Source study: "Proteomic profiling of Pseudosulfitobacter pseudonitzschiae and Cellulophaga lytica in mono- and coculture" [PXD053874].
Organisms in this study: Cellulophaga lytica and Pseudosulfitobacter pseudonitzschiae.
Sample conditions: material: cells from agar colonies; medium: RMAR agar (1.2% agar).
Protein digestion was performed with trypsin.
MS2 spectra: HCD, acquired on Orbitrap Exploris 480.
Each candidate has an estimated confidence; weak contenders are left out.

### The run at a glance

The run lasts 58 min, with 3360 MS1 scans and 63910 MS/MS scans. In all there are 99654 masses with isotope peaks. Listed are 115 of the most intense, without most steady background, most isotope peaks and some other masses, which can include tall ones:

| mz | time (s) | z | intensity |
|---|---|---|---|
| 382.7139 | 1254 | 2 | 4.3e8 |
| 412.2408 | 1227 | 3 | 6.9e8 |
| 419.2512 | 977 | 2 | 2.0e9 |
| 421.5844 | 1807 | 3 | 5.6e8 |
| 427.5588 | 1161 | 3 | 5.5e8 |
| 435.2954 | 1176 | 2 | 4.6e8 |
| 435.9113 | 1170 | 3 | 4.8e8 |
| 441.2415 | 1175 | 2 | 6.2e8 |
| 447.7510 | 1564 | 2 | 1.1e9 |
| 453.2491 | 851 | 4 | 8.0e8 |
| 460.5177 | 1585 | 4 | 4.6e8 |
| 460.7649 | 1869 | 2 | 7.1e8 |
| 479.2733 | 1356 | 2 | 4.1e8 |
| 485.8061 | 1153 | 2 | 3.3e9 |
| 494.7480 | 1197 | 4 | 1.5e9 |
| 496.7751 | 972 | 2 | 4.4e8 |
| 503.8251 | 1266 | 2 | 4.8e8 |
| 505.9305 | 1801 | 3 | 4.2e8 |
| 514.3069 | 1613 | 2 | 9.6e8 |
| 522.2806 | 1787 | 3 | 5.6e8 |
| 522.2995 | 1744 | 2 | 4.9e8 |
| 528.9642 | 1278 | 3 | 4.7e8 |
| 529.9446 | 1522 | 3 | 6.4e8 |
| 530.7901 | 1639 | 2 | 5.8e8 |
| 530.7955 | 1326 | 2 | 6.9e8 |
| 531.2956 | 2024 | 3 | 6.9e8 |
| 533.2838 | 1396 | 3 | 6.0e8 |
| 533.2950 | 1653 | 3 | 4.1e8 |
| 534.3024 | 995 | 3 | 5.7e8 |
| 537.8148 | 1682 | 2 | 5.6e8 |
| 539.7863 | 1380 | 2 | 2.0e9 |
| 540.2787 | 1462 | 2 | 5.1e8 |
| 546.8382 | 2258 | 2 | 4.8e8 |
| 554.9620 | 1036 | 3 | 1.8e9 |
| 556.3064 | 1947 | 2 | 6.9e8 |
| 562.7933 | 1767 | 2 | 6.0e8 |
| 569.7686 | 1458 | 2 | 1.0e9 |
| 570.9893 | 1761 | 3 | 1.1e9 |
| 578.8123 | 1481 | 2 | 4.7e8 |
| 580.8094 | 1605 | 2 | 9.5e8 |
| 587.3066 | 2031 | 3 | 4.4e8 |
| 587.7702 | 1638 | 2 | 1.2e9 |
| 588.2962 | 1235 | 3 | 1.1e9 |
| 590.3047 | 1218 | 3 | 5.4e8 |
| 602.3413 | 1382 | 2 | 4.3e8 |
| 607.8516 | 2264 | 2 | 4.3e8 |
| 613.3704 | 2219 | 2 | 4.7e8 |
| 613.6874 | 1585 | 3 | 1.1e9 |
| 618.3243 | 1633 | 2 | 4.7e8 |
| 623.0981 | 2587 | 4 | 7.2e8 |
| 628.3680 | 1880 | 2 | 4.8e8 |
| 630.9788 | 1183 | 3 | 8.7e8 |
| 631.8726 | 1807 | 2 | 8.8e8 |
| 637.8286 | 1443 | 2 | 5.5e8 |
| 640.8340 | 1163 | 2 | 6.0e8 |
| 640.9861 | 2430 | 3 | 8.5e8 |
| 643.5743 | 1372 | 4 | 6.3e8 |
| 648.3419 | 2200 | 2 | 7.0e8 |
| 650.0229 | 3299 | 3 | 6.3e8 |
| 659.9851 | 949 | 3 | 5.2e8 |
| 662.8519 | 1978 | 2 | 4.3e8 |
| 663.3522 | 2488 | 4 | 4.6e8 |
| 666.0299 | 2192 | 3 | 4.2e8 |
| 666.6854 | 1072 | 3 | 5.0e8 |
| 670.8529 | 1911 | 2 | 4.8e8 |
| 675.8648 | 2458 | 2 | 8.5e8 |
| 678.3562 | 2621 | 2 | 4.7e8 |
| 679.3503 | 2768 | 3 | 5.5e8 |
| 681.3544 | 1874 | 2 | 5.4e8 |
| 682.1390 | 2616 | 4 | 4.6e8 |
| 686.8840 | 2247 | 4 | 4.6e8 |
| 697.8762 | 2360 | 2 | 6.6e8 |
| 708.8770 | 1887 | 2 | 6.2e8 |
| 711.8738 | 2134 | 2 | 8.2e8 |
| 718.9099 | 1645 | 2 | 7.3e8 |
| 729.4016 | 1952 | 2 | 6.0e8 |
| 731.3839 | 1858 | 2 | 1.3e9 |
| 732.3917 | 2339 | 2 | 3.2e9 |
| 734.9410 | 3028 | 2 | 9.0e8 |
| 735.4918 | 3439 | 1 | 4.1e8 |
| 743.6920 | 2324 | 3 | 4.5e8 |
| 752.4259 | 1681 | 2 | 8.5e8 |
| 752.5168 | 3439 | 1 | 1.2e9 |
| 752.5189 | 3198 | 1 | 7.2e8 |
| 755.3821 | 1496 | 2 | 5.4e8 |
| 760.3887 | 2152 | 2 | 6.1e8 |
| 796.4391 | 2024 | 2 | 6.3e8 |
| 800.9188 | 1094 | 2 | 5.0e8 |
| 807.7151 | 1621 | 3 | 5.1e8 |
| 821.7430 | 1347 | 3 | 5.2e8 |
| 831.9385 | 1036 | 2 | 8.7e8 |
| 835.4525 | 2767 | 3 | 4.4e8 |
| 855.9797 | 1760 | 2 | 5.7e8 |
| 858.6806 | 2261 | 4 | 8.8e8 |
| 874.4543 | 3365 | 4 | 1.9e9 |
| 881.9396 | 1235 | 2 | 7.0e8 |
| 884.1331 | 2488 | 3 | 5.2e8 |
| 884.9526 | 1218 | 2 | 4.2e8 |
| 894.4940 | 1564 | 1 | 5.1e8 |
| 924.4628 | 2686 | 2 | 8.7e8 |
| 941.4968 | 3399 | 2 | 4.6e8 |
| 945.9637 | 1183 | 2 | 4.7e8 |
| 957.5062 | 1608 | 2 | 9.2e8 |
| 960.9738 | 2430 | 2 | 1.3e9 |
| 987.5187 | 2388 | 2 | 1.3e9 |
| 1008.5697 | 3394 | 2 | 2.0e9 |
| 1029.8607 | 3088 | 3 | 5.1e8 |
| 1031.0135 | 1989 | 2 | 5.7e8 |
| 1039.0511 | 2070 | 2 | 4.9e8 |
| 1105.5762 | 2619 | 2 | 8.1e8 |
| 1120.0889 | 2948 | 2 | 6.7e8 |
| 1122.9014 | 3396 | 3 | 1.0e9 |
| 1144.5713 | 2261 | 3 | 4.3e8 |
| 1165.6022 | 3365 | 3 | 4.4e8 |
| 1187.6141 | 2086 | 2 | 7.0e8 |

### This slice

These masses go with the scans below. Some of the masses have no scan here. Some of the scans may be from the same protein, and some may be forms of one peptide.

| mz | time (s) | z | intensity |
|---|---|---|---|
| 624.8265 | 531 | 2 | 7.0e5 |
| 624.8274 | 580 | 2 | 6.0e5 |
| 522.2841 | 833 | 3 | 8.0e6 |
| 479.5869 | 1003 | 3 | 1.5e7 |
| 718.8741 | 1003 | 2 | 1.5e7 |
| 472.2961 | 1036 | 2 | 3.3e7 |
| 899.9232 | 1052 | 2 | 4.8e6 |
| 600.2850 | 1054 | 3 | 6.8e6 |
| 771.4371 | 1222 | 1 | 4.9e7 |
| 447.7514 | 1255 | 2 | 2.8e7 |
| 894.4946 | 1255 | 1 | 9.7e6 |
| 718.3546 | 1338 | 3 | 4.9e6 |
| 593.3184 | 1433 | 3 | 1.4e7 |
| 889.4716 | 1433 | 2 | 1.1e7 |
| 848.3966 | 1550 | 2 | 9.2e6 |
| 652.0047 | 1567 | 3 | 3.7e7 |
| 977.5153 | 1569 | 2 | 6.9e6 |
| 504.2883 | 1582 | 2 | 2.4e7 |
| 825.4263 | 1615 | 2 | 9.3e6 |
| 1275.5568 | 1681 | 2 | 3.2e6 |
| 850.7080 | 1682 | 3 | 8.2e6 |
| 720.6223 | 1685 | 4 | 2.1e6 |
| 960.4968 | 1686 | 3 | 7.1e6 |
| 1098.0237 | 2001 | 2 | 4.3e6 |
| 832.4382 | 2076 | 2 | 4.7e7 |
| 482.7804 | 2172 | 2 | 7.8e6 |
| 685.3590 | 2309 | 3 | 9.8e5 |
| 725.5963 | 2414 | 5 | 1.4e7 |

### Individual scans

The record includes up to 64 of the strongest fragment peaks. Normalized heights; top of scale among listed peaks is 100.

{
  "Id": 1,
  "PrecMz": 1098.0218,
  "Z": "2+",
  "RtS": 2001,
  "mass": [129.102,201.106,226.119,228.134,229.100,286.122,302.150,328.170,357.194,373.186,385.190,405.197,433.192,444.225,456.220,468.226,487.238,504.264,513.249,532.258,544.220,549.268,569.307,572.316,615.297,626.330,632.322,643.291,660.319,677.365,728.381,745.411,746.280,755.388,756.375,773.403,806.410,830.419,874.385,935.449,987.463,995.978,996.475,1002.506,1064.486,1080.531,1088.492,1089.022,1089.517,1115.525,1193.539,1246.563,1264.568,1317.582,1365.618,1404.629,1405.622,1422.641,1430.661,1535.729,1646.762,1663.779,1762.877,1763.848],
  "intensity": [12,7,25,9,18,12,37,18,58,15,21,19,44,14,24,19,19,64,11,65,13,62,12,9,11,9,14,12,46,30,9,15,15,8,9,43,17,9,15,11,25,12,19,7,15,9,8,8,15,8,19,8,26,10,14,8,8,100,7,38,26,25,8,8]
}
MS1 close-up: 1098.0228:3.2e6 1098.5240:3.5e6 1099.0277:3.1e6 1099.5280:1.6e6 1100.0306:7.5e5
Sequences that fit:
  FGPMVQIGTAEEEEKPQFAS - almost certain
Interpreted peaks: 549.268 = y5+, 677.365 = y6+, 806.410 = y7+, 935.449 = y8+, 1064.486 = y9+, 1193.539 = y10+, 1264.568 = y11+, 1365.618 = y12+, 1422.641 = y13+, 1535.729 = y14+, 1663.779 = y15+, 995.978 = y18++, 302.150 = b3+, 433.192 = b4+, 532.258 = b5+, 660.319 = b6+, 773.403 = b7+, 830.419 = b8+, 1002.506 = b10+, 1646.762 = b15+, 1246.563 = y11-H2O+, 1404.629 = y13-H2O+, 1405.622 = y13-NH3+, 987.463 = y18-NH3++, 643.291 = b6-NH3+, 755.388 = b7-H2O+, 756.375 = b7-NH3+, 405.197 = a4+, 504.264 = a5+, 632.322 = a6+, 745.411 = a7+, 1089.022 = p-H2O++, 1089.517 = p-NH3++, 201.106 = internal-PM-CO, 226.119 = internal-PQ, 228.134 = internal-VQ, 229.100 = internal-PM, 286.122 = internal-GPM, 328.170 = internal-PMV, 373.186 = internal-PQF, 385.190 = internal-GPMV, 444.225 = internal-PQFA, 626.330 = internal-PMVQIG, 996.475 = y18++ 13C

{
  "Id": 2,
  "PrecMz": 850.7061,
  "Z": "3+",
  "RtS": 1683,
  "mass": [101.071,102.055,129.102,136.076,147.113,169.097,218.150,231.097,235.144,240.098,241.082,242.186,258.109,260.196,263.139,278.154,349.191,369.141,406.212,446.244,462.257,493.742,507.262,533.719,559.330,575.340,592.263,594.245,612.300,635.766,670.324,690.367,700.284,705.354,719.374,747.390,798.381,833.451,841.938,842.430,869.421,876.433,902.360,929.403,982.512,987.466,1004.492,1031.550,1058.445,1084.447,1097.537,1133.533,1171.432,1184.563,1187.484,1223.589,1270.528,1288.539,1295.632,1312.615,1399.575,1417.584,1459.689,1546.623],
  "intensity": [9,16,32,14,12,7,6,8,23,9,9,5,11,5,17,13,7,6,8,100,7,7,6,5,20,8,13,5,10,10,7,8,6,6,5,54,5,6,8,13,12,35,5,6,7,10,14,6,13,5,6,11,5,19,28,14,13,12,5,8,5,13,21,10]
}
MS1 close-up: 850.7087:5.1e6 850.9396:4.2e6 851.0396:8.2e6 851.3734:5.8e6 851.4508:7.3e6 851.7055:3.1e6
Sequences that fit:
  VYLEGHDDEETEEQEGMLPAMK - almost certain
Interpreted peaks: 147.113 = y1+, 278.154 = y2+, 349.191 = y3+, 446.244 = y4+, 559.330 = y5+, 690.367 = y6+, 747.390 = y7+, 876.433 = y8+, 1004.492 = y9+, 1133.533 = y10+, 263.139 = b2+, 929.403 = b8+, 1058.445 = b9+, 1187.484 = b10+, 594.245 = b10++, 1288.539 = b11+, 1417.584 = b12+, 1546.623 = b13+, 902.360 = b15++, 129.102 = y1-H2O+, 987.466 = y9-NH3+, 493.742 = y9-H2O++, 1270.528 = b11-H2O+, 635.766 = b11-H2O++, 1399.575 = b12-H2O+, 700.284 = b12-H2O++, 235.144 = a2+, 169.097 = internal-PA, 231.097 = internal-ET, 240.098 = internal-EQ-H2O, 258.109 = internal-EQ, 101.071 = immonium Q, 102.055 = immonium E, 136.076 = immonium Y

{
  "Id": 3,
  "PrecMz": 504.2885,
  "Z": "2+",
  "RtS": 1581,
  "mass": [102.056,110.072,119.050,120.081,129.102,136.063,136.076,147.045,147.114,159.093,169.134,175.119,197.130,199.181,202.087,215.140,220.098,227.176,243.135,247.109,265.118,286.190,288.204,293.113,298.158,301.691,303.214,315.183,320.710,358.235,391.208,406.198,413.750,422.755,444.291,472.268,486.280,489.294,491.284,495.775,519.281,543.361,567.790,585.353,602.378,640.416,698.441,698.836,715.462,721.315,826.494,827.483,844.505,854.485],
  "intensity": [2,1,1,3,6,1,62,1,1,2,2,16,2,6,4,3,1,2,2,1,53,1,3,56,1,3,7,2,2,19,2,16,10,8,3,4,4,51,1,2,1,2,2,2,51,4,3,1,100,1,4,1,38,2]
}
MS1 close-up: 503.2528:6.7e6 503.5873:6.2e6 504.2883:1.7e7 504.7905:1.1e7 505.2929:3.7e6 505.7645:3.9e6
Sequences that fit:
  YELIWKR - almost certain
Interpreted peaks: 175.119 = y1+, 303.214 = y2+, 489.294 = y3+, 602.378 = y4+, 301.691 = y4++, 715.462 = y5+, 358.235 = y5++, 844.505 = y6+, 422.755 = y6++, 293.113 = b2+, 406.198 = b3+, 519.281 = b4+, 286.190 = y2-NH3+, 472.268 = y3-NH3+, 585.353 = y4-NH3+, 698.441 = y5-NH3+, 826.494 = y6-H2O+, 827.483 = y6-NH3+, 413.750 = y6-H2O++, 265.118 = a2+, 491.284 = a4+, 495.775 = p-NH3++, 199.181 = internal-LI-CO, 215.140 = internal-EL-CO, 227.176 = internal-LI, 243.135 = internal-EL, 315.183 = internal-WK, 102.056 = immonium E, 136.076 = immonium Y, 159.093 = immonium W

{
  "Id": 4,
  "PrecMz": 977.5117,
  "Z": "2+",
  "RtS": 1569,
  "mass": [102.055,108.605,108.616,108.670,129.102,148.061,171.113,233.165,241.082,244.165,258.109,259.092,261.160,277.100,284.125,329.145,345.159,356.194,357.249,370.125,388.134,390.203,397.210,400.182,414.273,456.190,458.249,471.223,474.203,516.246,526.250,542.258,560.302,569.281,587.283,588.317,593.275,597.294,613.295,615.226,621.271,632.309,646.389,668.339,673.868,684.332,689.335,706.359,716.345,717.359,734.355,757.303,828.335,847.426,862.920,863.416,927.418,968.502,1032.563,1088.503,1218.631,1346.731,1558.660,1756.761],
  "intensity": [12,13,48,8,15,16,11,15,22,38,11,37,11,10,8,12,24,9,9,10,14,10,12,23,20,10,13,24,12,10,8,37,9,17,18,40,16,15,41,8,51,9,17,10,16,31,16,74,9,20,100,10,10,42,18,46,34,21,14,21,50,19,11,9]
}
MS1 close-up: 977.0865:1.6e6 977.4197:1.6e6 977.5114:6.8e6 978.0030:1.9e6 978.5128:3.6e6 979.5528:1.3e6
Sequences that fit:
  FISMEKGESALDITKER - highly likely
Interpreted peaks: 646.389 = y5+, 1032.563 = y9+, 1218.631 = y11+, 1346.731 = y12+, 673.868 = y12++, 847.426 = y15++, 261.160 = b2+, 597.294 = b11++, 233.165 = a2+, 968.502 = p-H2O++, 102.055 = immonium E
Probably co-isolated: TPPTPEEDPEWSAEDVR, 2+, precursor 977.94. Ions: 397.210 = b4+, 1088.503 = y9+, 1558.660 = y13+, 1756.761 = y15+

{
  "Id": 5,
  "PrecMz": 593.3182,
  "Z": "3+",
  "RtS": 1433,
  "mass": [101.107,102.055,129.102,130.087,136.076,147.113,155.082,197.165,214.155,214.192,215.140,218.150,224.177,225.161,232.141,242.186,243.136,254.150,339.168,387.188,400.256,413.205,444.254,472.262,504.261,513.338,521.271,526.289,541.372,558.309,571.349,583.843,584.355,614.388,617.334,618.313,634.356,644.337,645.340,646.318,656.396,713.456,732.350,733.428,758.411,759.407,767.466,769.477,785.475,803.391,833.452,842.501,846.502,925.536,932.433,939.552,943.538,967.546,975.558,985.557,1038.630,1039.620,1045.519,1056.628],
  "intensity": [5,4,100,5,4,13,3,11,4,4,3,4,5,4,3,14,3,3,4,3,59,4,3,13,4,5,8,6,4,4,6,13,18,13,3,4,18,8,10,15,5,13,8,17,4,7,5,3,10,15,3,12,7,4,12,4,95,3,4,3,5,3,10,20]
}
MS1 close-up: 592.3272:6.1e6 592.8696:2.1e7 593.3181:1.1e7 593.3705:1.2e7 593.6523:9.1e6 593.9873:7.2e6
Sequences that fit:
  KYTQLVLEANNVEEK - almost certain
Interpreted peaks: 147.113 = y1+, 504.261 = y4+, 618.313 = y5+, 732.350 = y6+, 803.391 = y7+, 932.433 = y8+, 1045.519 = y9+, 521.271 = b4+, 634.356 = b5+, 733.428 = b6+, 846.502 = b7+, 975.558 = b8+, 129.102 = y1-H2O+, 130.087 = y1-NH3+, 387.188 = y3-H2O+, 617.334 = b5-NH3+, 101.107 = a1+, 102.055 = immonium E, 136.076 = immonium Y
Probably co-isolated: KITEVTIPGVK, 2+, precursor 592.87. Ions: 242.186 = b2+, 400.256 = y4+, 513.338 = y5+, 571.349 = b5+, 614.388 = y6+, 713.456 = y7+, 785.475 = b7+, 842.501 = y8+, 939.552 = b9+, 1056.628 = y10+

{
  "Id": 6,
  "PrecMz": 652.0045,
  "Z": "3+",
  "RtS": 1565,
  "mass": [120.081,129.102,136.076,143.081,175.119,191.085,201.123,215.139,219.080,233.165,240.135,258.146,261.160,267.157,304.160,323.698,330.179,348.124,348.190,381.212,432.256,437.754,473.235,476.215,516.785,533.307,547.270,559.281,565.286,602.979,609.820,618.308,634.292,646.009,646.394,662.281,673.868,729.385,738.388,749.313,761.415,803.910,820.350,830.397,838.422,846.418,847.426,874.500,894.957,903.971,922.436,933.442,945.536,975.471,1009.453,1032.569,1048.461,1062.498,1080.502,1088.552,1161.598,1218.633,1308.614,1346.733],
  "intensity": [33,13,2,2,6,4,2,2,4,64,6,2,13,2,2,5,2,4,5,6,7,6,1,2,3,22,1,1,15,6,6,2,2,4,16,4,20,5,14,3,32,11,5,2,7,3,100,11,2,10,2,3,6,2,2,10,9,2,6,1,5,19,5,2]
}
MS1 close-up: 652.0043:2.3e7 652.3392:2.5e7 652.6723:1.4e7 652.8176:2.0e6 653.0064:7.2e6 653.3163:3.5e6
The same neutral mass as scan 4, at another charge and at about the same time. The peaks in common include scan 4's b2+, y5+, y9+, y11+, y12+, y12++ and y15++.
Sequences that fit:
  FISMEKGESALDITKER - almost certain
Interpreted peaks: 175.119 = y1+, 304.160 = y2+, 432.256 = y3+, 533.307 = y4+, 267.157 = y4++, 646.394 = y5+, 323.698 = y5++, 761.415 = y6+, 381.212 = y6++, 874.500 = y7+, 437.754 = y7++, 945.536 = y8+, 1032.569 = y9+, 516.785 = y9++, 1218.633 = y11+, 609.820 = y11++, 1346.733 = y12+, 673.868 = y12++, 738.388 = y13++, 803.910 = y14++, 847.426 = y15++, 565.286 = y15+++, 903.971 = y16++, 602.979 = y16+++, 261.160 = b2+, 348.190 = b3+, 922.436 = b8+, 1080.502 = b10+, 1308.614 = b12+, 729.385 = y13-H2O++, 838.422 = y15-H2O++, 894.957 = y16-H2O++, 330.179 = b3-H2O+, 1062.498 = b10-H2O+, 233.165 = a2+, 191.085 = internal-SM-CO, 201.123 = internal-IS, 215.139 = internal-IT, 219.080 = internal-SM, 240.135 = internal-EK-H2O, 258.146 = internal-EK, 348.124 = internal-SME, 476.215 = internal-SMEK, 120.081 = immonium F

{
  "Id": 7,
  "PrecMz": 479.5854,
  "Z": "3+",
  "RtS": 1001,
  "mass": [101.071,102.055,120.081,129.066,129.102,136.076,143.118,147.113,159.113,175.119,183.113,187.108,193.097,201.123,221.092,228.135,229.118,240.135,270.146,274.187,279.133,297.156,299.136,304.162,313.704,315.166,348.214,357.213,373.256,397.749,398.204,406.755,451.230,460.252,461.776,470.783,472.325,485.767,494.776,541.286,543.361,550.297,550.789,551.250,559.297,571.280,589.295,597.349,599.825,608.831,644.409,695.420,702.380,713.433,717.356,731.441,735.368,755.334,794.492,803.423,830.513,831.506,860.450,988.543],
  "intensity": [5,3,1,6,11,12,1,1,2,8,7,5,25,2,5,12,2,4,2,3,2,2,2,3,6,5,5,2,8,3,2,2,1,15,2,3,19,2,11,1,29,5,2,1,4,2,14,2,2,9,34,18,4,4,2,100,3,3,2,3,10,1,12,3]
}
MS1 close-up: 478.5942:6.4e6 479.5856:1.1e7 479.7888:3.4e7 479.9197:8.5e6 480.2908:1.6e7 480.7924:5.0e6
Sequences that fit:
  GYVEKGTIEGVER - almost certain
Interpreted peaks: 175.119 = y1+, 304.162 = y2+, 460.252 = y4+, 589.295 = y5+, 702.380 = y6+, 803.423 = y7+, 860.450 = y8+, 988.543 = y9+, 494.776 = y9++, 559.297 = y10++, 608.831 = y11++, 221.092 = b2+, 735.368 = b7+, 571.280 = y5-H2O+, 485.767 = y9-H2O++, 550.297 = y10-H2O++, 550.789 = y10-NH3++, 599.825 = y11-H2O++, 717.356 = b7-H2O+, 193.097 = a2+, 357.213 = internal-VEK, 102.055 = immonium E, 136.076 = immonium Y
Probably co-isolated: GAVSTAVVVR, 2+, precursor 479.79. Ions: 129.066 = b2+, 228.135 = b3+, 274.187 = y2+, 315.166 = b4+, 373.256 = y3+, 472.325 = y4+, 543.361 = y5+, 644.409 = y6+, 731.441 = y7+, 830.513 = y8+

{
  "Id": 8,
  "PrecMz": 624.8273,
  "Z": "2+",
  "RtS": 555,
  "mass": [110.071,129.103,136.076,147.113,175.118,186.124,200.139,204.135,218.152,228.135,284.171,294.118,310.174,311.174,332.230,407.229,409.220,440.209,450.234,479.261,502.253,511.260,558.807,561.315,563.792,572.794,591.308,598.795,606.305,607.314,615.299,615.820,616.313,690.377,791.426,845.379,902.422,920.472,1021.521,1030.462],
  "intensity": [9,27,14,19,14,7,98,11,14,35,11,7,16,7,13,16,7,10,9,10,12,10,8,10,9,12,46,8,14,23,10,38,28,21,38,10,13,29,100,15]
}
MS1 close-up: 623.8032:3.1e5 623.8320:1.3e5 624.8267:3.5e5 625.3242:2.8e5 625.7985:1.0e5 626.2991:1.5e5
Sequences that fit:
  NLTETVGSDKGK - almost certain
Interpreted peaks: 147.113 = y1+, 204.135 = y2+, 332.230 = y3+, 591.308 = y6+, 690.377 = y7+, 791.426 = y8+, 920.472 = y9+, 1021.521 = y10+, 511.260 = y10++, 228.135 = b2+, 129.103 = y1-H2O+, 186.124 = y2-H2O+, 502.253 = y10-H2O++, 558.807 = y11-H2O++, 311.174 = b3-H2O+, 440.209 = b4-H2O+, 200.139 = a2+, 615.820 = p-H2O++, 616.313 = p-NH3++

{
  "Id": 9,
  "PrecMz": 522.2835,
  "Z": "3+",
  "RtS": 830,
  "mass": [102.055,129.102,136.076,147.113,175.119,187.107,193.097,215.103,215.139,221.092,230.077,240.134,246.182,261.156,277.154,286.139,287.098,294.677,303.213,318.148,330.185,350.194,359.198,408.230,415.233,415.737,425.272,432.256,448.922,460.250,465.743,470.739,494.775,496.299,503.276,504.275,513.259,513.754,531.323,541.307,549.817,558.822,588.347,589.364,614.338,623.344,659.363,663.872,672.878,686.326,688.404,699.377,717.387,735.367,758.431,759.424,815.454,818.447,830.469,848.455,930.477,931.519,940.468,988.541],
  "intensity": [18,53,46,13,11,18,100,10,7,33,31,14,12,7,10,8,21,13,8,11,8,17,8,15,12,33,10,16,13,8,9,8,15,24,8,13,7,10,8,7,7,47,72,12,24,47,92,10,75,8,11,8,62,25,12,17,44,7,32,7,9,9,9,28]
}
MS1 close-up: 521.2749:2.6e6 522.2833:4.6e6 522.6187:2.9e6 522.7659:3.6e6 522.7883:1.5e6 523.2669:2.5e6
Against scan 7, the neutral mass is about 128.09 Da heavier. The peaks in common include that scan's b2+ and b7+. Shifted by that mass: that scan's y1+ to 303.213 (y2+ here), y2+ to 432.256 (y3+ here), y4+ to 588.347 (y5+ here), y5+ to 717.387 (y6+ here), y6+ to 830.469 (y7+ here).
Sequences that fit:
  GYVEKGTIEGVERK - almost certain
Interpreted peaks: 147.113 = y1+, 303.213 = y2+, 432.256 = y3+, 531.323 = y4+, 588.347 = y5+, 294.677 = y5++, 717.387 = y6+, 359.198 = y6++, 830.469 = y7+, 415.737 = y7++, 931.519 = y8+, 988.541 = y9+, 494.775 = y9++, 558.822 = y10++, 623.344 = y11++, 672.878 = y12++, 448.922 = y12+++, 503.276 = y13+++, 221.092 = b2+, 735.367 = b7+, 848.455 = b8+, 129.102 = y1-H2O+, 415.233 = y3-NH3+, 699.377 = y6-H2O+, 350.194 = y6-H2O++, 549.817 = y10-H2O++, 614.338 = y11-H2O++, 663.872 = y12-H2O++, 193.097 = a2+, 215.139 = internal-TI, 286.139 = internal-EGV, 102.055 = immonium E, 136.076 = immonium Y
Probably co-isolated: NDGVYAHIR, 2+, precursor 522.77. Ions: 175.119 = y1+, 230.077 = b2+, 287.098 = b3+, 496.299 = y4+, 659.363 = y5+, 758.431 = y6+, 815.454 = y7+, 930.477 = y8+

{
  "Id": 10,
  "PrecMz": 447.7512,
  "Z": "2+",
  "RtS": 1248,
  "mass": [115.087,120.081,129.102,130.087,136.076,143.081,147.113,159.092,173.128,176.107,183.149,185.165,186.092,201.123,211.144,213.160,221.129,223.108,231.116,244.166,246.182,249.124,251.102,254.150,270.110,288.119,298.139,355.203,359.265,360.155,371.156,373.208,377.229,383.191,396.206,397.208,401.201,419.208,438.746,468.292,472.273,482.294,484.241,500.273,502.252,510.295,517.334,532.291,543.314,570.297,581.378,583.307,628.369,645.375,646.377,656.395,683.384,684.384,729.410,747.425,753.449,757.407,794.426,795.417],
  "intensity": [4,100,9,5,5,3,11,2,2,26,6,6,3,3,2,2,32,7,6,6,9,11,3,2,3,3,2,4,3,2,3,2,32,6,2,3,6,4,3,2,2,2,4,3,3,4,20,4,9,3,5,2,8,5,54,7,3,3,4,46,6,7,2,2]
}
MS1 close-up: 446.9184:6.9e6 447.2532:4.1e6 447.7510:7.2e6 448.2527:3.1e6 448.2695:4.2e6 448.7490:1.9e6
Sequences that fit:
  FTEASLVK - almost certain
Interpreted peaks: 147.113 = y1+, 246.182 = y2+, 359.265 = y3+, 517.334 = y5+, 646.377 = y6+, 747.425 = y7+, 249.124 = b2+, 129.102 = y1-H2O+, 130.087 = y1-NH3+, 628.369 = y6-H2O+, 729.410 = y7-H2O+, 360.155 = b3-H2O+, 221.129 = a2+, 438.746 = p-H2O++, 173.128 = internal-SL-CO, 185.165 = internal-LV-CO, 201.123 = internal-SL, 213.160 = internal-LV, 270.110 = internal-EAS-H2O, 288.119 = internal-EAS, 401.201 = internal-EASL, 120.081 = immonium F

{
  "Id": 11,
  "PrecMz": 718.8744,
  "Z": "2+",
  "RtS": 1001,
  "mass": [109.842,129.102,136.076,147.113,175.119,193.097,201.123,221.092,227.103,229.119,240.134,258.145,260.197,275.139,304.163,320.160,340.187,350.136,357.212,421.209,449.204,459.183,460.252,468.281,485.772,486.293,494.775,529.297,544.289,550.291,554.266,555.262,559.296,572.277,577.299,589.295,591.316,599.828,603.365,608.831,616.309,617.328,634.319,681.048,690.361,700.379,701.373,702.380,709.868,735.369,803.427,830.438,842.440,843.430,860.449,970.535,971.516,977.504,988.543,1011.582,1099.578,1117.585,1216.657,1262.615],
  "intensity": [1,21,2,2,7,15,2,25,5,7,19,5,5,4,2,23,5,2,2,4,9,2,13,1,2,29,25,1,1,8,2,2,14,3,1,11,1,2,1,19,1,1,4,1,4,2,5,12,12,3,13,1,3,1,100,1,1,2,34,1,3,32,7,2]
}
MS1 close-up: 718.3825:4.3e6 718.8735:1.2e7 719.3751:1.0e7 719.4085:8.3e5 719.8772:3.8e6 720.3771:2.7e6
The same neutral mass as scan 7, at another charge and at about the same time. Shared peaks include that scan's y5+, y6+, y7+, y8+, y9+, y9++, y10++ and y11++.
Sequences that fit:
  GYVEKGTIEGVER - almost certain
Interpreted peaks: 175.119 = y1+, 304.163 = y2+, 460.252 = y4+, 589.295 = y5+, 702.380 = y6+, 803.427 = y7+, 860.449 = y8+, 988.543 = y9+, 494.775 = y9++, 1117.585 = y10+, 559.296 = y10++, 1216.657 = y11+, 608.831 = y11++, 690.361 = y12++, 221.092 = b2+, 320.160 = b3+, 449.204 = b4+, 577.299 = b5+, 634.319 = b6+, 735.369 = b7+, 842.440 = y8-H2O+, 843.430 = y8-NH3+, 970.535 = y9-H2O+, 971.516 = y9-NH3+, 485.772 = y9-H2O++, 1099.578 = y10-H2O+, 550.291 = y10-H2O++, 599.828 = y11-H2O++, 616.309 = b6-H2O+, 830.438 = b8-H2O+, 193.097 = a2+, 421.209 = a4+, 709.868 = p-H2O++, 201.123 = internal-VE-CO, 229.119 = internal-VE, 240.134 = internal-EK-H2O, 258.145 = internal-EK, 357.212 = internal-VEK, 136.076 = immonium Y

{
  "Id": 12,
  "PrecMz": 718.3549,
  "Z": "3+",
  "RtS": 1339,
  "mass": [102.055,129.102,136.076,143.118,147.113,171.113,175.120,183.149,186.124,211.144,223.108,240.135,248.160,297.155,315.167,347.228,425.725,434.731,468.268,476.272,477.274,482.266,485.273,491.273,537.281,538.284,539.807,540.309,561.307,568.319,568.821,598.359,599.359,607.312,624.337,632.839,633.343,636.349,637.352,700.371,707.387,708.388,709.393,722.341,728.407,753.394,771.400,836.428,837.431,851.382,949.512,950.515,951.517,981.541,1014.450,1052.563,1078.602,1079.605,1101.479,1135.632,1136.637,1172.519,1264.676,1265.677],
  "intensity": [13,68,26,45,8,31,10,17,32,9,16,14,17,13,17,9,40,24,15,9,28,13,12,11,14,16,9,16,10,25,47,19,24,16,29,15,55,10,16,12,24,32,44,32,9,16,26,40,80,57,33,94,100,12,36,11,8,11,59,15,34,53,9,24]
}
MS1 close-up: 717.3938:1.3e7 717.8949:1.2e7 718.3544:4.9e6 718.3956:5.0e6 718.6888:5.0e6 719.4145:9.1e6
Sequences that fit:
  EKQKADAPIASYEDMQ[Deamidated]VTK - almost certain
Interpreted peaks: 147.113 = y1+, 248.160 = y2+, 347.228 = y3+, 476.272 = y4+, 607.312 = y5+, 722.341 = y6+, 851.382 = y7+, 1014.450 = y8+, 1101.479 = y9+, 1172.519 = y10+, 700.371 = b6+, 771.400 = b7+, 434.731 = b8++, 981.541 = b9+, 491.273 = b9++, 1052.563 = b10+, 129.102 = y1-H2O+, 240.135 = b2-H2O+, 753.394 = b7-H2O+, 425.725 = b8-H2O++, 482.266 = b9-H2O++, 561.307 = b11-H2O++, 102.055 = a1+, 315.167 = internal-KAD, 136.076 = immonium Y

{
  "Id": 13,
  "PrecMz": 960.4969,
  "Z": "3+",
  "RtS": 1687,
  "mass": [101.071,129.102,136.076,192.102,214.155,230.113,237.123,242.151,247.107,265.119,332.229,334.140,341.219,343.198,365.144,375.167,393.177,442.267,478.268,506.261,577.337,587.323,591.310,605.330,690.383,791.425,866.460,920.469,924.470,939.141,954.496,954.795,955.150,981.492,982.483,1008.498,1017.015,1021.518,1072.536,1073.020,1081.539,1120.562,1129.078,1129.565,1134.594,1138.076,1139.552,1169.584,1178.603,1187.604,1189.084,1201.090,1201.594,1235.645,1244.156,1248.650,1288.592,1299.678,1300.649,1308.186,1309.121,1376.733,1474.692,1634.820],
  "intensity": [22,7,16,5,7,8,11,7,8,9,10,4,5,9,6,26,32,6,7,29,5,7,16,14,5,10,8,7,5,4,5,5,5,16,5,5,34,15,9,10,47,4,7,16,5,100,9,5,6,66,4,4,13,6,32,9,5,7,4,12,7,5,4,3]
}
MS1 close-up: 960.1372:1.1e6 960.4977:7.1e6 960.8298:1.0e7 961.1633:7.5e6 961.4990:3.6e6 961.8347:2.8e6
Compared with scan 8, the neutral mass is about 1630.83 Da heavier. Shared peaks include scan 8's y3+, y6+, y7+, y8+, y9+ and y10+.
Sequences that fit:
  YTQLVLEANNVEEKNLTETVGSDKGK - almost certain
Interpreted peaks: 332.229 = y3+, 591.310 = y6+, 690.383 = y7+, 791.425 = y8+, 920.469 = y9+, 1021.518 = y10+, 1134.594 = y11+, 1248.650 = y12+, 1376.733 = y13+, 1634.820 = y15+, 924.470 = y17++, 981.492 = y18++, 1017.015 = y19++, 1081.539 = y20++, 1138.076 = y21++, 1187.604 = y22++, 1244.156 = y23++, 1308.186 = y24++, 265.119 = b2+, 393.177 = b3+, 506.261 = b4+, 605.330 = b5+, 129.102 = y1-H2O+, 1008.498 = y19-NH3++, 1072.536 = y20-H2O++, 1073.020 = y20-NH3++, 1129.078 = y21-H2O++, 1178.603 = y22-H2O++, 1235.645 = y23-NH3++, 1299.678 = y24-NH3++, 247.107 = b2-H2O+, 375.167 = b3-H2O+, 587.323 = b5-H2O+, 1129.565 = b10-NH3+, 237.123 = a2+, 478.268 = a4+, 577.337 = a5+, 954.496 = p-H2O+++, 214.155 = internal-QL-CO, 230.113 = internal-TQ, 242.151 = internal-QL, 341.219 = internal-QLV, 343.198 = internal-TQL, 442.267 = internal-TQLV, 101.071 = immonium Q, 136.076 = immonium Y

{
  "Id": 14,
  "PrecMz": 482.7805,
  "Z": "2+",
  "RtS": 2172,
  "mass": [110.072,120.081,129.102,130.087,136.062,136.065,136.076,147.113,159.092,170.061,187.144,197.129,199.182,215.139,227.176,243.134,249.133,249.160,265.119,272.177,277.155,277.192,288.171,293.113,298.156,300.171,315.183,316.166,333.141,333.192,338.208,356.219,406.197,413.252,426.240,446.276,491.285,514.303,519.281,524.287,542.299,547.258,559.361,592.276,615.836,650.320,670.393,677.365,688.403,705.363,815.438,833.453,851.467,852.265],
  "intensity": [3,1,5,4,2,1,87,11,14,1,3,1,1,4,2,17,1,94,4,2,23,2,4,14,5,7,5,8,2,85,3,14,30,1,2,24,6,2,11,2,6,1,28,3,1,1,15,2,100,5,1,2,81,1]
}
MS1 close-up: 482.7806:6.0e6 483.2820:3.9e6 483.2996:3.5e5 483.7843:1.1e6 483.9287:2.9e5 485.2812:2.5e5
Sequences that fit:
  LYELIWK - almost certain
Interpreted peaks: 147.113 = y1+, 333.192 = y2+, 446.276 = y3+, 559.361 = y4+, 688.403 = y5+, 851.467 = y6+, 426.240 = y6++, 277.155 = b2+, 406.197 = b3+, 519.281 = b4+, 129.102 = y1-H2O+, 130.087 = y1-NH3+, 315.183 = y2-H2O+, 316.166 = y2-NH3+, 670.393 = y5-H2O+, 833.453 = y6-H2O+, 249.160 = a2+, 491.285 = a4+, 199.182 = internal-LI-CO, 215.139 = internal-EL-CO, 227.176 = internal-LI, 243.134 = internal-EL, 265.119 = internal-YE-CO, 272.177 = internal-IW-CO, 293.113 = internal-YE, 300.171 = internal-IW, 338.208 = internal-ELI-H2O, 356.219 = internal-ELI, 413.252 = internal-LIW, 542.299 = internal-ELIW, 136.076 = immonium Y, 159.092 = immonium W

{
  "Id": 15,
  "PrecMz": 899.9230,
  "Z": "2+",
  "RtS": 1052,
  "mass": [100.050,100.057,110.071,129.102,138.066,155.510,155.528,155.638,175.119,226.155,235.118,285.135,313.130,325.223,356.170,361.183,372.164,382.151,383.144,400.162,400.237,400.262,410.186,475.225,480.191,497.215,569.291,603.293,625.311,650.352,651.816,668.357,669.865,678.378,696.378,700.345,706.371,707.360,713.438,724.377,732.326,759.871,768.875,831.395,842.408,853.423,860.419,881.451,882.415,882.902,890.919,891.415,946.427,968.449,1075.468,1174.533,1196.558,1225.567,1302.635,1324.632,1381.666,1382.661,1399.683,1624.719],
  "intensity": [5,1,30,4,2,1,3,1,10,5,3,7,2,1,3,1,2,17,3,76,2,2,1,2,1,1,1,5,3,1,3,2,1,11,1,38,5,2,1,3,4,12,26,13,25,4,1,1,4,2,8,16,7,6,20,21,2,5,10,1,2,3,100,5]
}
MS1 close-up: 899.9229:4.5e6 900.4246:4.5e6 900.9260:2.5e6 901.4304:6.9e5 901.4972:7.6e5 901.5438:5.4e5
Sequences that fit:
  DFHPKVEDVEQNADR - almost certain
Interpreted peaks: 175.119 = y1+, 361.183 = y3+, 475.225 = y4+, 732.326 = y6+, 831.395 = y7+, 946.427 = y8+, 1075.468 = y9+, 1174.533 = y10+, 1302.635 = y11+, 651.816 = y11++, 1399.683 = y12+, 700.345 = y12++, 768.875 = y13++, 842.408 = y14++, 400.162 = b3+, 497.215 = b4+, 625.311 = b5+, 724.377 = b6+, 853.423 = b7+, 968.449 = b8+, 1196.558 = b10+, 1624.719 = b14+, 1381.666 = y12-H2O+, 1382.661 = y12-NH3+, 759.871 = y13-H2O++, 382.151 = b3-H2O+, 706.371 = b6-H2O+, 372.164 = a3+, 890.919 = p-H2O++, 891.415 = p-NH3++, 226.155 = internal-PK, 235.118 = internal-HP, 285.135 = internal-FH, 325.223 = internal-PKV, 569.291 = internal-PKVED, 668.357 = internal-PKVEDV, 110.071 = immonium H

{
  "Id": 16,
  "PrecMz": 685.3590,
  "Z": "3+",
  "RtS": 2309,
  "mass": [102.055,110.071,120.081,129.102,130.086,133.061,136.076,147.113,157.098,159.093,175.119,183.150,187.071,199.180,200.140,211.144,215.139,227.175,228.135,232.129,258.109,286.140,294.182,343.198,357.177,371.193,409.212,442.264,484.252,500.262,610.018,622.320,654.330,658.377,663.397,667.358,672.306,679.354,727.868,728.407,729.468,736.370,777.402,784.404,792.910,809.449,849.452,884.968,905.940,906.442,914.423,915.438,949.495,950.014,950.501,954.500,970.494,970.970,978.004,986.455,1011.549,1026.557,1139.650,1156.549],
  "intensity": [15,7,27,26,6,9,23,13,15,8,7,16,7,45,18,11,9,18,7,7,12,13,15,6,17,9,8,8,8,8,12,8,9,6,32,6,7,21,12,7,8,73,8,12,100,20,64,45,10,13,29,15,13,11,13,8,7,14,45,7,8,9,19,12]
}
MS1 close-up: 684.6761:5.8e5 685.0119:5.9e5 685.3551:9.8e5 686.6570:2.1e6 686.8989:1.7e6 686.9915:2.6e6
Sequences that fit:
  VGEALLNNYITATERFSR - almost certain
Interpreted peaks: 175.119 = y1+, 484.252 = y8++, 622.320 = y10++, 679.354 = y11++, 736.370 = y12++, 792.910 = y13++, 849.452 = y14++, 884.968 = y15++, 949.495 = y16++, 978.004 = y17++, 157.098 = b2+, 286.140 = b3+, 357.177 = b4+, 777.402 = y6-H2O+, 784.404 = y13-NH3++, 129.102 = a2+, 187.071 = internal-GE, 199.180 = internal-LL-CO, 200.140 = internal-LN-CO, 215.139 = internal-IT, 227.175 = internal-LL, 228.135 = internal-LN, 258.109 = internal-GEA, 371.193 = internal-GEAL, 102.055 = immonium E, 120.081 = immonium F, 136.076 = immonium Y

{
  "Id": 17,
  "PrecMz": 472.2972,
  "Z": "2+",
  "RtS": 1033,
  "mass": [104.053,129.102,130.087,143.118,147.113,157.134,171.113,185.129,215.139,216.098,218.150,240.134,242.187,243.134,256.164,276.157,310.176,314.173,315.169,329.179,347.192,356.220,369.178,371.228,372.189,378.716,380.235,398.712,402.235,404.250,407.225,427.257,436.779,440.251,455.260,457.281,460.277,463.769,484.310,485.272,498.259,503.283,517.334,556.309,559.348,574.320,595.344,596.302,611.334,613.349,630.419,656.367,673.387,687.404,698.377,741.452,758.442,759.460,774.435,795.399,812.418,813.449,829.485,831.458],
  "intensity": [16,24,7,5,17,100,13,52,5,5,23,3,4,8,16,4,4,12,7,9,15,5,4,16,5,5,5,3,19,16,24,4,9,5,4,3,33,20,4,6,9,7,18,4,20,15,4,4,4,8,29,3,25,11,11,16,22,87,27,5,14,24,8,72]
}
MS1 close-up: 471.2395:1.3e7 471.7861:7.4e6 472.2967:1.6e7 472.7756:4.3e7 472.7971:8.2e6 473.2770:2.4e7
Sequences that fit:
  AIELIKEK - almost certain
Interpreted peaks: 147.113 = y1+, 276.157 = y2+, 404.250 = y3+, 517.334 = y4+, 630.419 = y5+, 759.460 = y6+, 380.235 = y6++, 436.779 = y7++, 185.129 = b2+, 314.173 = b3+, 427.257 = b4+, 129.102 = y1-H2O+, 130.087 = y1-NH3+, 741.452 = y6-H2O+, 371.228 = y6-H2O++, 157.134 = a2+, 356.220 = internal-IEL, 484.310 = internal-ELIK
Probably co-isolated: LGTNVIEAK, 2+, precursor 472.77. Ions: 171.113 = b2+, 218.150 = y2+, 347.192 = y3+, 460.277 = y4+, 485.272 = b5+, 559.348 = y5+, 673.387 = y6+, 774.435 = y7+, 831.458 = y8+

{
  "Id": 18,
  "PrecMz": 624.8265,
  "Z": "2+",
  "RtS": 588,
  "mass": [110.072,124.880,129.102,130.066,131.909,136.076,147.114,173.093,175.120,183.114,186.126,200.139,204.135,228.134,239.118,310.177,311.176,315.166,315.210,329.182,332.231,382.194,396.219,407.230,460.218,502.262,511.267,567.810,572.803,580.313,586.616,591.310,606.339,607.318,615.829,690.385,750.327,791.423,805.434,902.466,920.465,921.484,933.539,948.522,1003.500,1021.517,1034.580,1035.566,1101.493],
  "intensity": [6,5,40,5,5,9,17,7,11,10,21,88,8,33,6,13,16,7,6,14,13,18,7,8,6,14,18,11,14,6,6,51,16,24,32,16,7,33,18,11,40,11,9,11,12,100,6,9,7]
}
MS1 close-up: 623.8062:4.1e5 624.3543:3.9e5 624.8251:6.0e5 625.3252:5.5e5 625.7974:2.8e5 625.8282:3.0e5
The same precursor as scan 8. Shared peaks include that scan's y2+, y3+, y6+, y7+, y8+, y9+, y10+ and y10++.
Sequences that fit:
  NLTETVGSDKGK - almost certain
Interpreted peaks: 147.114 = y1+, 204.135 = y2+, 332.231 = y3+, 591.310 = y6+, 690.385 = y7+, 791.423 = y8+, 396.219 = y8++, 920.465 = y9+, 1021.517 = y10+, 511.267 = y10++, 567.810 = y11++, 228.134 = b2+, 329.182 = b3+, 129.102 = y1-H2O+, 186.126 = y2-H2O+, 902.466 = y9-H2O+, 1003.500 = y10-H2O+, 502.262 = y10-H2O++, 311.176 = b3-H2O+, 200.139 = a2+, 615.829 = p-H2O++

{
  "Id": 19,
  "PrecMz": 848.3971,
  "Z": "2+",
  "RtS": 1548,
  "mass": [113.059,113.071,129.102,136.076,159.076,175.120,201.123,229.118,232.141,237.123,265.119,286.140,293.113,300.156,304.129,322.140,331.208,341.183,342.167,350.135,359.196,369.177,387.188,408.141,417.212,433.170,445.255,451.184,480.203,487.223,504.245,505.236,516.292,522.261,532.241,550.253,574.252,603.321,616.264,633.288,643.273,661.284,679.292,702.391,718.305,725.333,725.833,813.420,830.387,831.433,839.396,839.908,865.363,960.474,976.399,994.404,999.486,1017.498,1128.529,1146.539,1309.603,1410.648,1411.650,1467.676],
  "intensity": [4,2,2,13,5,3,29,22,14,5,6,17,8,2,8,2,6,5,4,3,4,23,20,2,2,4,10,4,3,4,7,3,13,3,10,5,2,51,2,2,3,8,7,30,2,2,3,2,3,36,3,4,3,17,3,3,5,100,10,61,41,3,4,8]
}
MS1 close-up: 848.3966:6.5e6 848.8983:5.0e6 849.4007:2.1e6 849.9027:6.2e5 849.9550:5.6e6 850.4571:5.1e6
Sequences that fit:
  DLGTYEGEEVSANVGR - almost certain
Interpreted peaks: 175.120 = y1+, 232.141 = y2+, 331.208 = y3+, 445.255 = y4+, 516.292 = y5+, 603.321 = y6+, 702.391 = y7+, 831.433 = y8+, 960.474 = y9+, 1017.498 = y10+, 1146.539 = y11+, 1309.603 = y12+, 1410.648 = y13+, 1467.676 = y14+, 229.118 = b2+, 286.140 = b3+, 387.188 = b4+, 550.253 = b5+, 679.292 = b6+, 865.363 = b8+, 994.404 = b9+, 813.420 = y8-H2O+, 999.486 = y10-H2O+, 1128.529 = y11-H2O+, 725.333 = y14-H2O++, 725.833 = y14-NH3++, 369.177 = b4-H2O+, 532.241 = b5-H2O+, 661.284 = b6-H2O+, 718.305 = b7-H2O+, 976.399 = b9-H2O+, 201.123 = a2+, 359.196 = a4+, 839.396 = p-H2O++, 159.076 = internal-GT, 237.123 = internal-TY-CO, 265.119 = internal-TY, 293.113 = internal-YE, 304.129 = internal-GTY-H2O, 322.140 = internal-GTY, 350.135 = internal-YEG, 451.184 = internal-GTYE, 136.076 = immonium Y, 1411.650 = y13+ 13C

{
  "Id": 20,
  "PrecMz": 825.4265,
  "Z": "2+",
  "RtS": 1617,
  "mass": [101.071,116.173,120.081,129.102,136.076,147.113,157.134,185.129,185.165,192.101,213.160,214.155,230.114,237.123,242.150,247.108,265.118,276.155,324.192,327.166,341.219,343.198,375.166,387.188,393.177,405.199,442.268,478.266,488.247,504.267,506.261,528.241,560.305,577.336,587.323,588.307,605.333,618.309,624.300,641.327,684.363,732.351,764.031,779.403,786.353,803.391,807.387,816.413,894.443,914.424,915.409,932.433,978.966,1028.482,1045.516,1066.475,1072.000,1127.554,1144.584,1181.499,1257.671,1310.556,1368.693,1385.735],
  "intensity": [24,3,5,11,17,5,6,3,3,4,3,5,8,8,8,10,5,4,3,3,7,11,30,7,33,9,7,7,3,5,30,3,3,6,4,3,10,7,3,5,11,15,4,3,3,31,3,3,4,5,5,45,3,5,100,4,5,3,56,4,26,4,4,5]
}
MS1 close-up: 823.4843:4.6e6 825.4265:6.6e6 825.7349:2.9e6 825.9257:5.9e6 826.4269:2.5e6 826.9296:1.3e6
Against scan 5, the neutral mass is about 128.09 Da lighter. The peaks in common include that scan's y1+, y4+, y5+, y6+, y7+, y8+ and y9+. Moved by the same mass: that scan's b4+ to 393.177 (b3+ here), b5+ to 506.261 (b4+ here), b6+ to 605.333 (b5+ here).
Sequences that fit:
  YTQLVLEANNVEEK - almost certain
Interpreted peaks: 147.113 = y1+, 276.155 = y2+, 405.199 = y3+, 504.267 = y4+, 618.309 = y5+, 732.351 = y6+, 803.391 = y7+, 932.433 = y8+, 1045.516 = y9+, 1144.584 = y10+, 1257.671 = y11+, 1385.735 = y12+, 265.118 = b2+, 393.177 = b3+, 506.261 = b4+, 605.333 = b5+, 129.102 = y1-H2O+, 387.188 = y3-H2O+, 914.424 = y8-H2O+, 915.409 = y8-NH3+, 1028.482 = y9-NH3+, 1127.554 = y10-NH3+, 1368.693 = y12-NH3+, 684.363 = y12-H2O++, 247.108 = b2-H2O+, 375.166 = b3-H2O+, 488.247 = b4-H2O+, 587.323 = b5-H2O+, 588.307 = b5-NH3+, 237.123 = a2+, 478.266 = a4+, 577.336 = a5+, 816.413 = p-H2O++, 185.165 = internal-LV-CO, 213.160 = internal-LV, 214.155 = internal-QL-CO, 230.114 = internal-TQ, 242.150 = internal-QL, 341.219 = internal-QLV, 343.198 = internal-TQL, 442.268 = internal-TQLV, 101.071 = immonium Q, 136.076 = immonium Y

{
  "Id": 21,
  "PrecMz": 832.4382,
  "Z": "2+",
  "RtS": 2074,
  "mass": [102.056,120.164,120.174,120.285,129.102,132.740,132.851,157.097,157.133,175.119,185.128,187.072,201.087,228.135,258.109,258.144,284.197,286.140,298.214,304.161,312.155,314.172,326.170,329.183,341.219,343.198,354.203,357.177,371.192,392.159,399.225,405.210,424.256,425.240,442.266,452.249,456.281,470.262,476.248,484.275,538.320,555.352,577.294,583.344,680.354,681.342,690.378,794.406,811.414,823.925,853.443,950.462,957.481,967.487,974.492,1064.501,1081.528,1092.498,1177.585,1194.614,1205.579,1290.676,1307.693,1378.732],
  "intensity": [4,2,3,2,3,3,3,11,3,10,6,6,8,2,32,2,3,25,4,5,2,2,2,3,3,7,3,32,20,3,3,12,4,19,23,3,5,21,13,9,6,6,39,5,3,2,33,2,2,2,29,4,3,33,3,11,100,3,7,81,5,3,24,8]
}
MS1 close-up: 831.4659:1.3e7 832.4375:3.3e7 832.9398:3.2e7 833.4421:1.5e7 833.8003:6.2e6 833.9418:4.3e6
Relative to scan 16, the neutral mass is about 390.19 Da lighter. Recurring here: that scan's b2+, b3+, b4+ and y1+.
Sequences that fit:
  VGEALLNNYITATER - almost certain
Interpreted peaks: 175.119 = y1+, 304.161 = y2+, 405.210 = y3+, 476.248 = y4+, 577.294 = y5+, 690.378 = y6+, 853.443 = y7+, 967.487 = y8+, 1081.528 = y9+, 1194.614 = y10+, 1307.693 = y11+, 1378.732 = y12+, 157.097 = b2+, 286.140 = b3+, 357.177 = b4+, 470.262 = b5+, 583.344 = b6+, 974.492 = b9+, 950.462 = y8-NH3+, 1064.501 = y9-NH3+, 1177.585 = y10-NH3+, 1290.676 = y11-NH3+, 452.249 = b5-H2O+, 680.354 = b7-NH3+, 794.406 = b8-NH3+, 129.102 = a2+, 258.144 = a3+, 329.183 = a4+, 442.266 = a5+, 555.352 = a6+, 823.925 = p-NH3++, 157.133 = internal-AL-CO, 185.128 = internal-AL, 187.072 = internal-GE, 201.087 = internal-EA, 228.135 = internal-LN, 258.109 = internal-GEA, 298.214 = internal-ALL, 314.172 = internal-EAL, 341.219 = internal-LLN, 371.192 = internal-GEAL, 392.159 = internal-NNY, 102.056 = immonium E

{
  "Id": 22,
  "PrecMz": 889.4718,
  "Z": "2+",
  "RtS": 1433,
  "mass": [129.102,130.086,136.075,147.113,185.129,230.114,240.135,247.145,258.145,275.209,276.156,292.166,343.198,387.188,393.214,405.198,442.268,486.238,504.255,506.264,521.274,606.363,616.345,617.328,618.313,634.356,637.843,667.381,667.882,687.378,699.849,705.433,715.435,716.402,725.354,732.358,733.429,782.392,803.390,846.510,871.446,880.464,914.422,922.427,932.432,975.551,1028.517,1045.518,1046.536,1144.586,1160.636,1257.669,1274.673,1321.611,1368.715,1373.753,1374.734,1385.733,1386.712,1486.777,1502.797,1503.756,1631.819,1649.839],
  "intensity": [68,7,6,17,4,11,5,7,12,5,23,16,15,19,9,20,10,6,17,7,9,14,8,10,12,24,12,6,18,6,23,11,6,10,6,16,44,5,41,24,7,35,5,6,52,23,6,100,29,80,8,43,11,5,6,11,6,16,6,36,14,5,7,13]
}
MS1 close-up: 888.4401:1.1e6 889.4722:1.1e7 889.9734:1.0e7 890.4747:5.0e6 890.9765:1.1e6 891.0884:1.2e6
The same neutral mass as scan 5, at another charge and at about the same time. The peaks in common include scan 5's b7+, b8+, y1+, y5+, y6+, y7+, y8+ and y9+.
Sequences that fit:
  KYTQLVLEANNVEEK - almost certain
Interpreted peaks: 147.113 = y1+, 276.156 = y2+, 405.198 = y3+, 618.313 = y5+, 732.358 = y6+, 803.390 = y7+, 932.432 = y8+, 1045.518 = y9+, 1144.586 = y10+, 1257.669 = y11+, 1385.733 = y12+, 1486.777 = y13+, 1649.839 = y14+, 292.166 = b2+, 393.214 = b3+, 521.274 = b4+, 634.356 = b5+, 733.429 = b6+, 846.510 = b7+, 975.551 = b8+, 1160.636 = b10+, 1274.673 = b11+, 637.843 = b11++, 1373.753 = b12+, 687.378 = b12++, 1502.797 = b13+, 1631.819 = b14+, 129.102 = y1-H2O+, 130.086 = y1-NH3+, 258.145 = y2-H2O+, 387.188 = y3-H2O+, 914.422 = y8-H2O+, 1368.715 = y12-NH3+, 616.345 = b5-H2O+, 617.328 = b5-NH3+, 716.402 = b6-NH3+, 606.363 = a5+, 705.433 = a6+, 880.464 = p-H2O++, 230.114 = internal-TQ, 343.198 = internal-TQL, 442.268 = internal-TQLV, 506.264 = internal-YTQL, 136.075 = immonium Y

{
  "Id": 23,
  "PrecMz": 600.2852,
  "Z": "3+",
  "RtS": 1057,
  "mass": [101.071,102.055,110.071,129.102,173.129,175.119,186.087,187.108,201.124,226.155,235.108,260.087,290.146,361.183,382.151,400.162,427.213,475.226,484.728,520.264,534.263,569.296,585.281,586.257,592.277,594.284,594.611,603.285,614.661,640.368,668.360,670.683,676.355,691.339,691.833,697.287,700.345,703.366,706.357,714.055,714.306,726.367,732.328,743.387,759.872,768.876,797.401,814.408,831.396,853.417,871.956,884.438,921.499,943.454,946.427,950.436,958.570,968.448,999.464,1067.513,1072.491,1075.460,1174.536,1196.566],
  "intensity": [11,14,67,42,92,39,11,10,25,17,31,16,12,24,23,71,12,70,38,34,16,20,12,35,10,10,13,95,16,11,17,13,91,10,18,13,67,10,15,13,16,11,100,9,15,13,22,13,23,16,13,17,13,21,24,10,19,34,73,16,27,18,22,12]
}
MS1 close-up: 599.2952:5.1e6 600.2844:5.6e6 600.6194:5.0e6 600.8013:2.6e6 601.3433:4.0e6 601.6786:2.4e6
The same neutral mass as scan 15, at another charge and at about the same time. Recurring here: scan 15's y4+, y6+, y7+, y8+, y9+, y10+, y12++ and y13++.
Sequences that fit:
  DFHPKVEDVEQNADR - almost certain
Interpreted peaks: 175.119 = y1+, 290.146 = y2+, 361.183 = y3+, 475.226 = y4+, 603.285 = y5+, 732.328 = y6+, 831.396 = y7+, 946.427 = y8+, 1075.460 = y9+, 1174.536 = y10+, 700.345 = y12++, 768.876 = y13++, 400.162 = b3+, 853.417 = b7+, 427.213 = b7++, 968.448 = b8+, 484.728 = b8++, 1067.513 = b9+, 534.263 = b9++, 1196.566 = b10+, 585.281 = y5-H2O+, 586.257 = y5-NH3+, 691.339 = y12-H2O++, 691.833 = y12-NH3++, 759.872 = y13-H2O++, 382.151 = b3-H2O+, 950.436 = b8-H2O+, 235.108 = a2+, 594.284 = p-H2O+++, 594.611 = p-NH3+++, 186.087 = internal-NA, 226.155 = internal-PK, 569.296 = internal-PKVED, 668.360 = internal-PKVEDV, 101.071 = immonium Q, 102.055 = immonium E, 110.071 = immonium H

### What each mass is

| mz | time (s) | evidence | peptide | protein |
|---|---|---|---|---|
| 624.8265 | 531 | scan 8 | NLTETVGSDKGK | topA |
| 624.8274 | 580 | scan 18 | NLTETVGSDKGK | topA |
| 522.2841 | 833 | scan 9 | GYVEKGTIEGVERK | topA |
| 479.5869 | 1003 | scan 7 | GYVEKGTIEGVER | topA |
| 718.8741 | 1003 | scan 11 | GYVEKGTIEGVER | topA |
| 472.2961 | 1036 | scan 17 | AIELIKEK | topA |
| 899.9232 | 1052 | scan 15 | DFHPKVEDVEQNADR | topA |
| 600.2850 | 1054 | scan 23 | DFHPKVEDVEQNADR | topA |
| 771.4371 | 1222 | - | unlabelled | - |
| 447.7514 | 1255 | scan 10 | FTEASLVK | topA |
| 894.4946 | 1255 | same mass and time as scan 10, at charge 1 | FTEASLVK | topA |
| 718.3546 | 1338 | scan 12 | EKQKADAPIASYEDMQ[Deamidated]VTK | topA |
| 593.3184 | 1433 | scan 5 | KYTQLVLEANNVEEK | topA |
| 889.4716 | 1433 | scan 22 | KYTQLVLEANNVEEK | topA |
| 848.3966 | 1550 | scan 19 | DLGTYEGEEVSANVGR | topA |
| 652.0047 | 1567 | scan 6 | FISMEKGESALDITKER | topA |
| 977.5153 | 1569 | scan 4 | FISMEKGESALDITKER | topA |
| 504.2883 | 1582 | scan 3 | YELIWKR | topA |
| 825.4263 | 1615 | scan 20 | YTQLVLEANNVEEK | topA |
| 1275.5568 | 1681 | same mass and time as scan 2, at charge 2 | VYLEGHDDEETEEQEGMLPAMK | topA |
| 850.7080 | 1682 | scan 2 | VYLEGHDDEETEEQEGMLPAMK | topA |
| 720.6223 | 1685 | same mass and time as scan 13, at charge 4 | YTQLVLEANNVEEKNLTETVGSDKGK | topA |
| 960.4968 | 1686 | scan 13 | YTQLVLEANNVEEKNLTETVGSDKGK | topA |
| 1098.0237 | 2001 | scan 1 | FGPMVQIGTAEEEEKPQFAS | topA |
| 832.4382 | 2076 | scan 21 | VGEALLNNYITATER | topA |
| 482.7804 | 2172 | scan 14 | LYELIWK | topA |
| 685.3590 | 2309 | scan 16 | VGEALLNNYITATERFSR | topA |
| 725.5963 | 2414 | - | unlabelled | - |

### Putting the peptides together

- Scans 1, 2, 3, 4, 5, 6, 7, 8, 9, 10, 11, 12, 13, 14, 15, 16, 17, 18, 19, 20, 21, 22 and 23: 18 peptides of DNA topoisomerase 1 (topA, F0RCB6). These scans cover residues 351-358, 400-439, 444-451, 475-514, 568-582, 606-625, 649-664 and 675-716 of its 836 residues.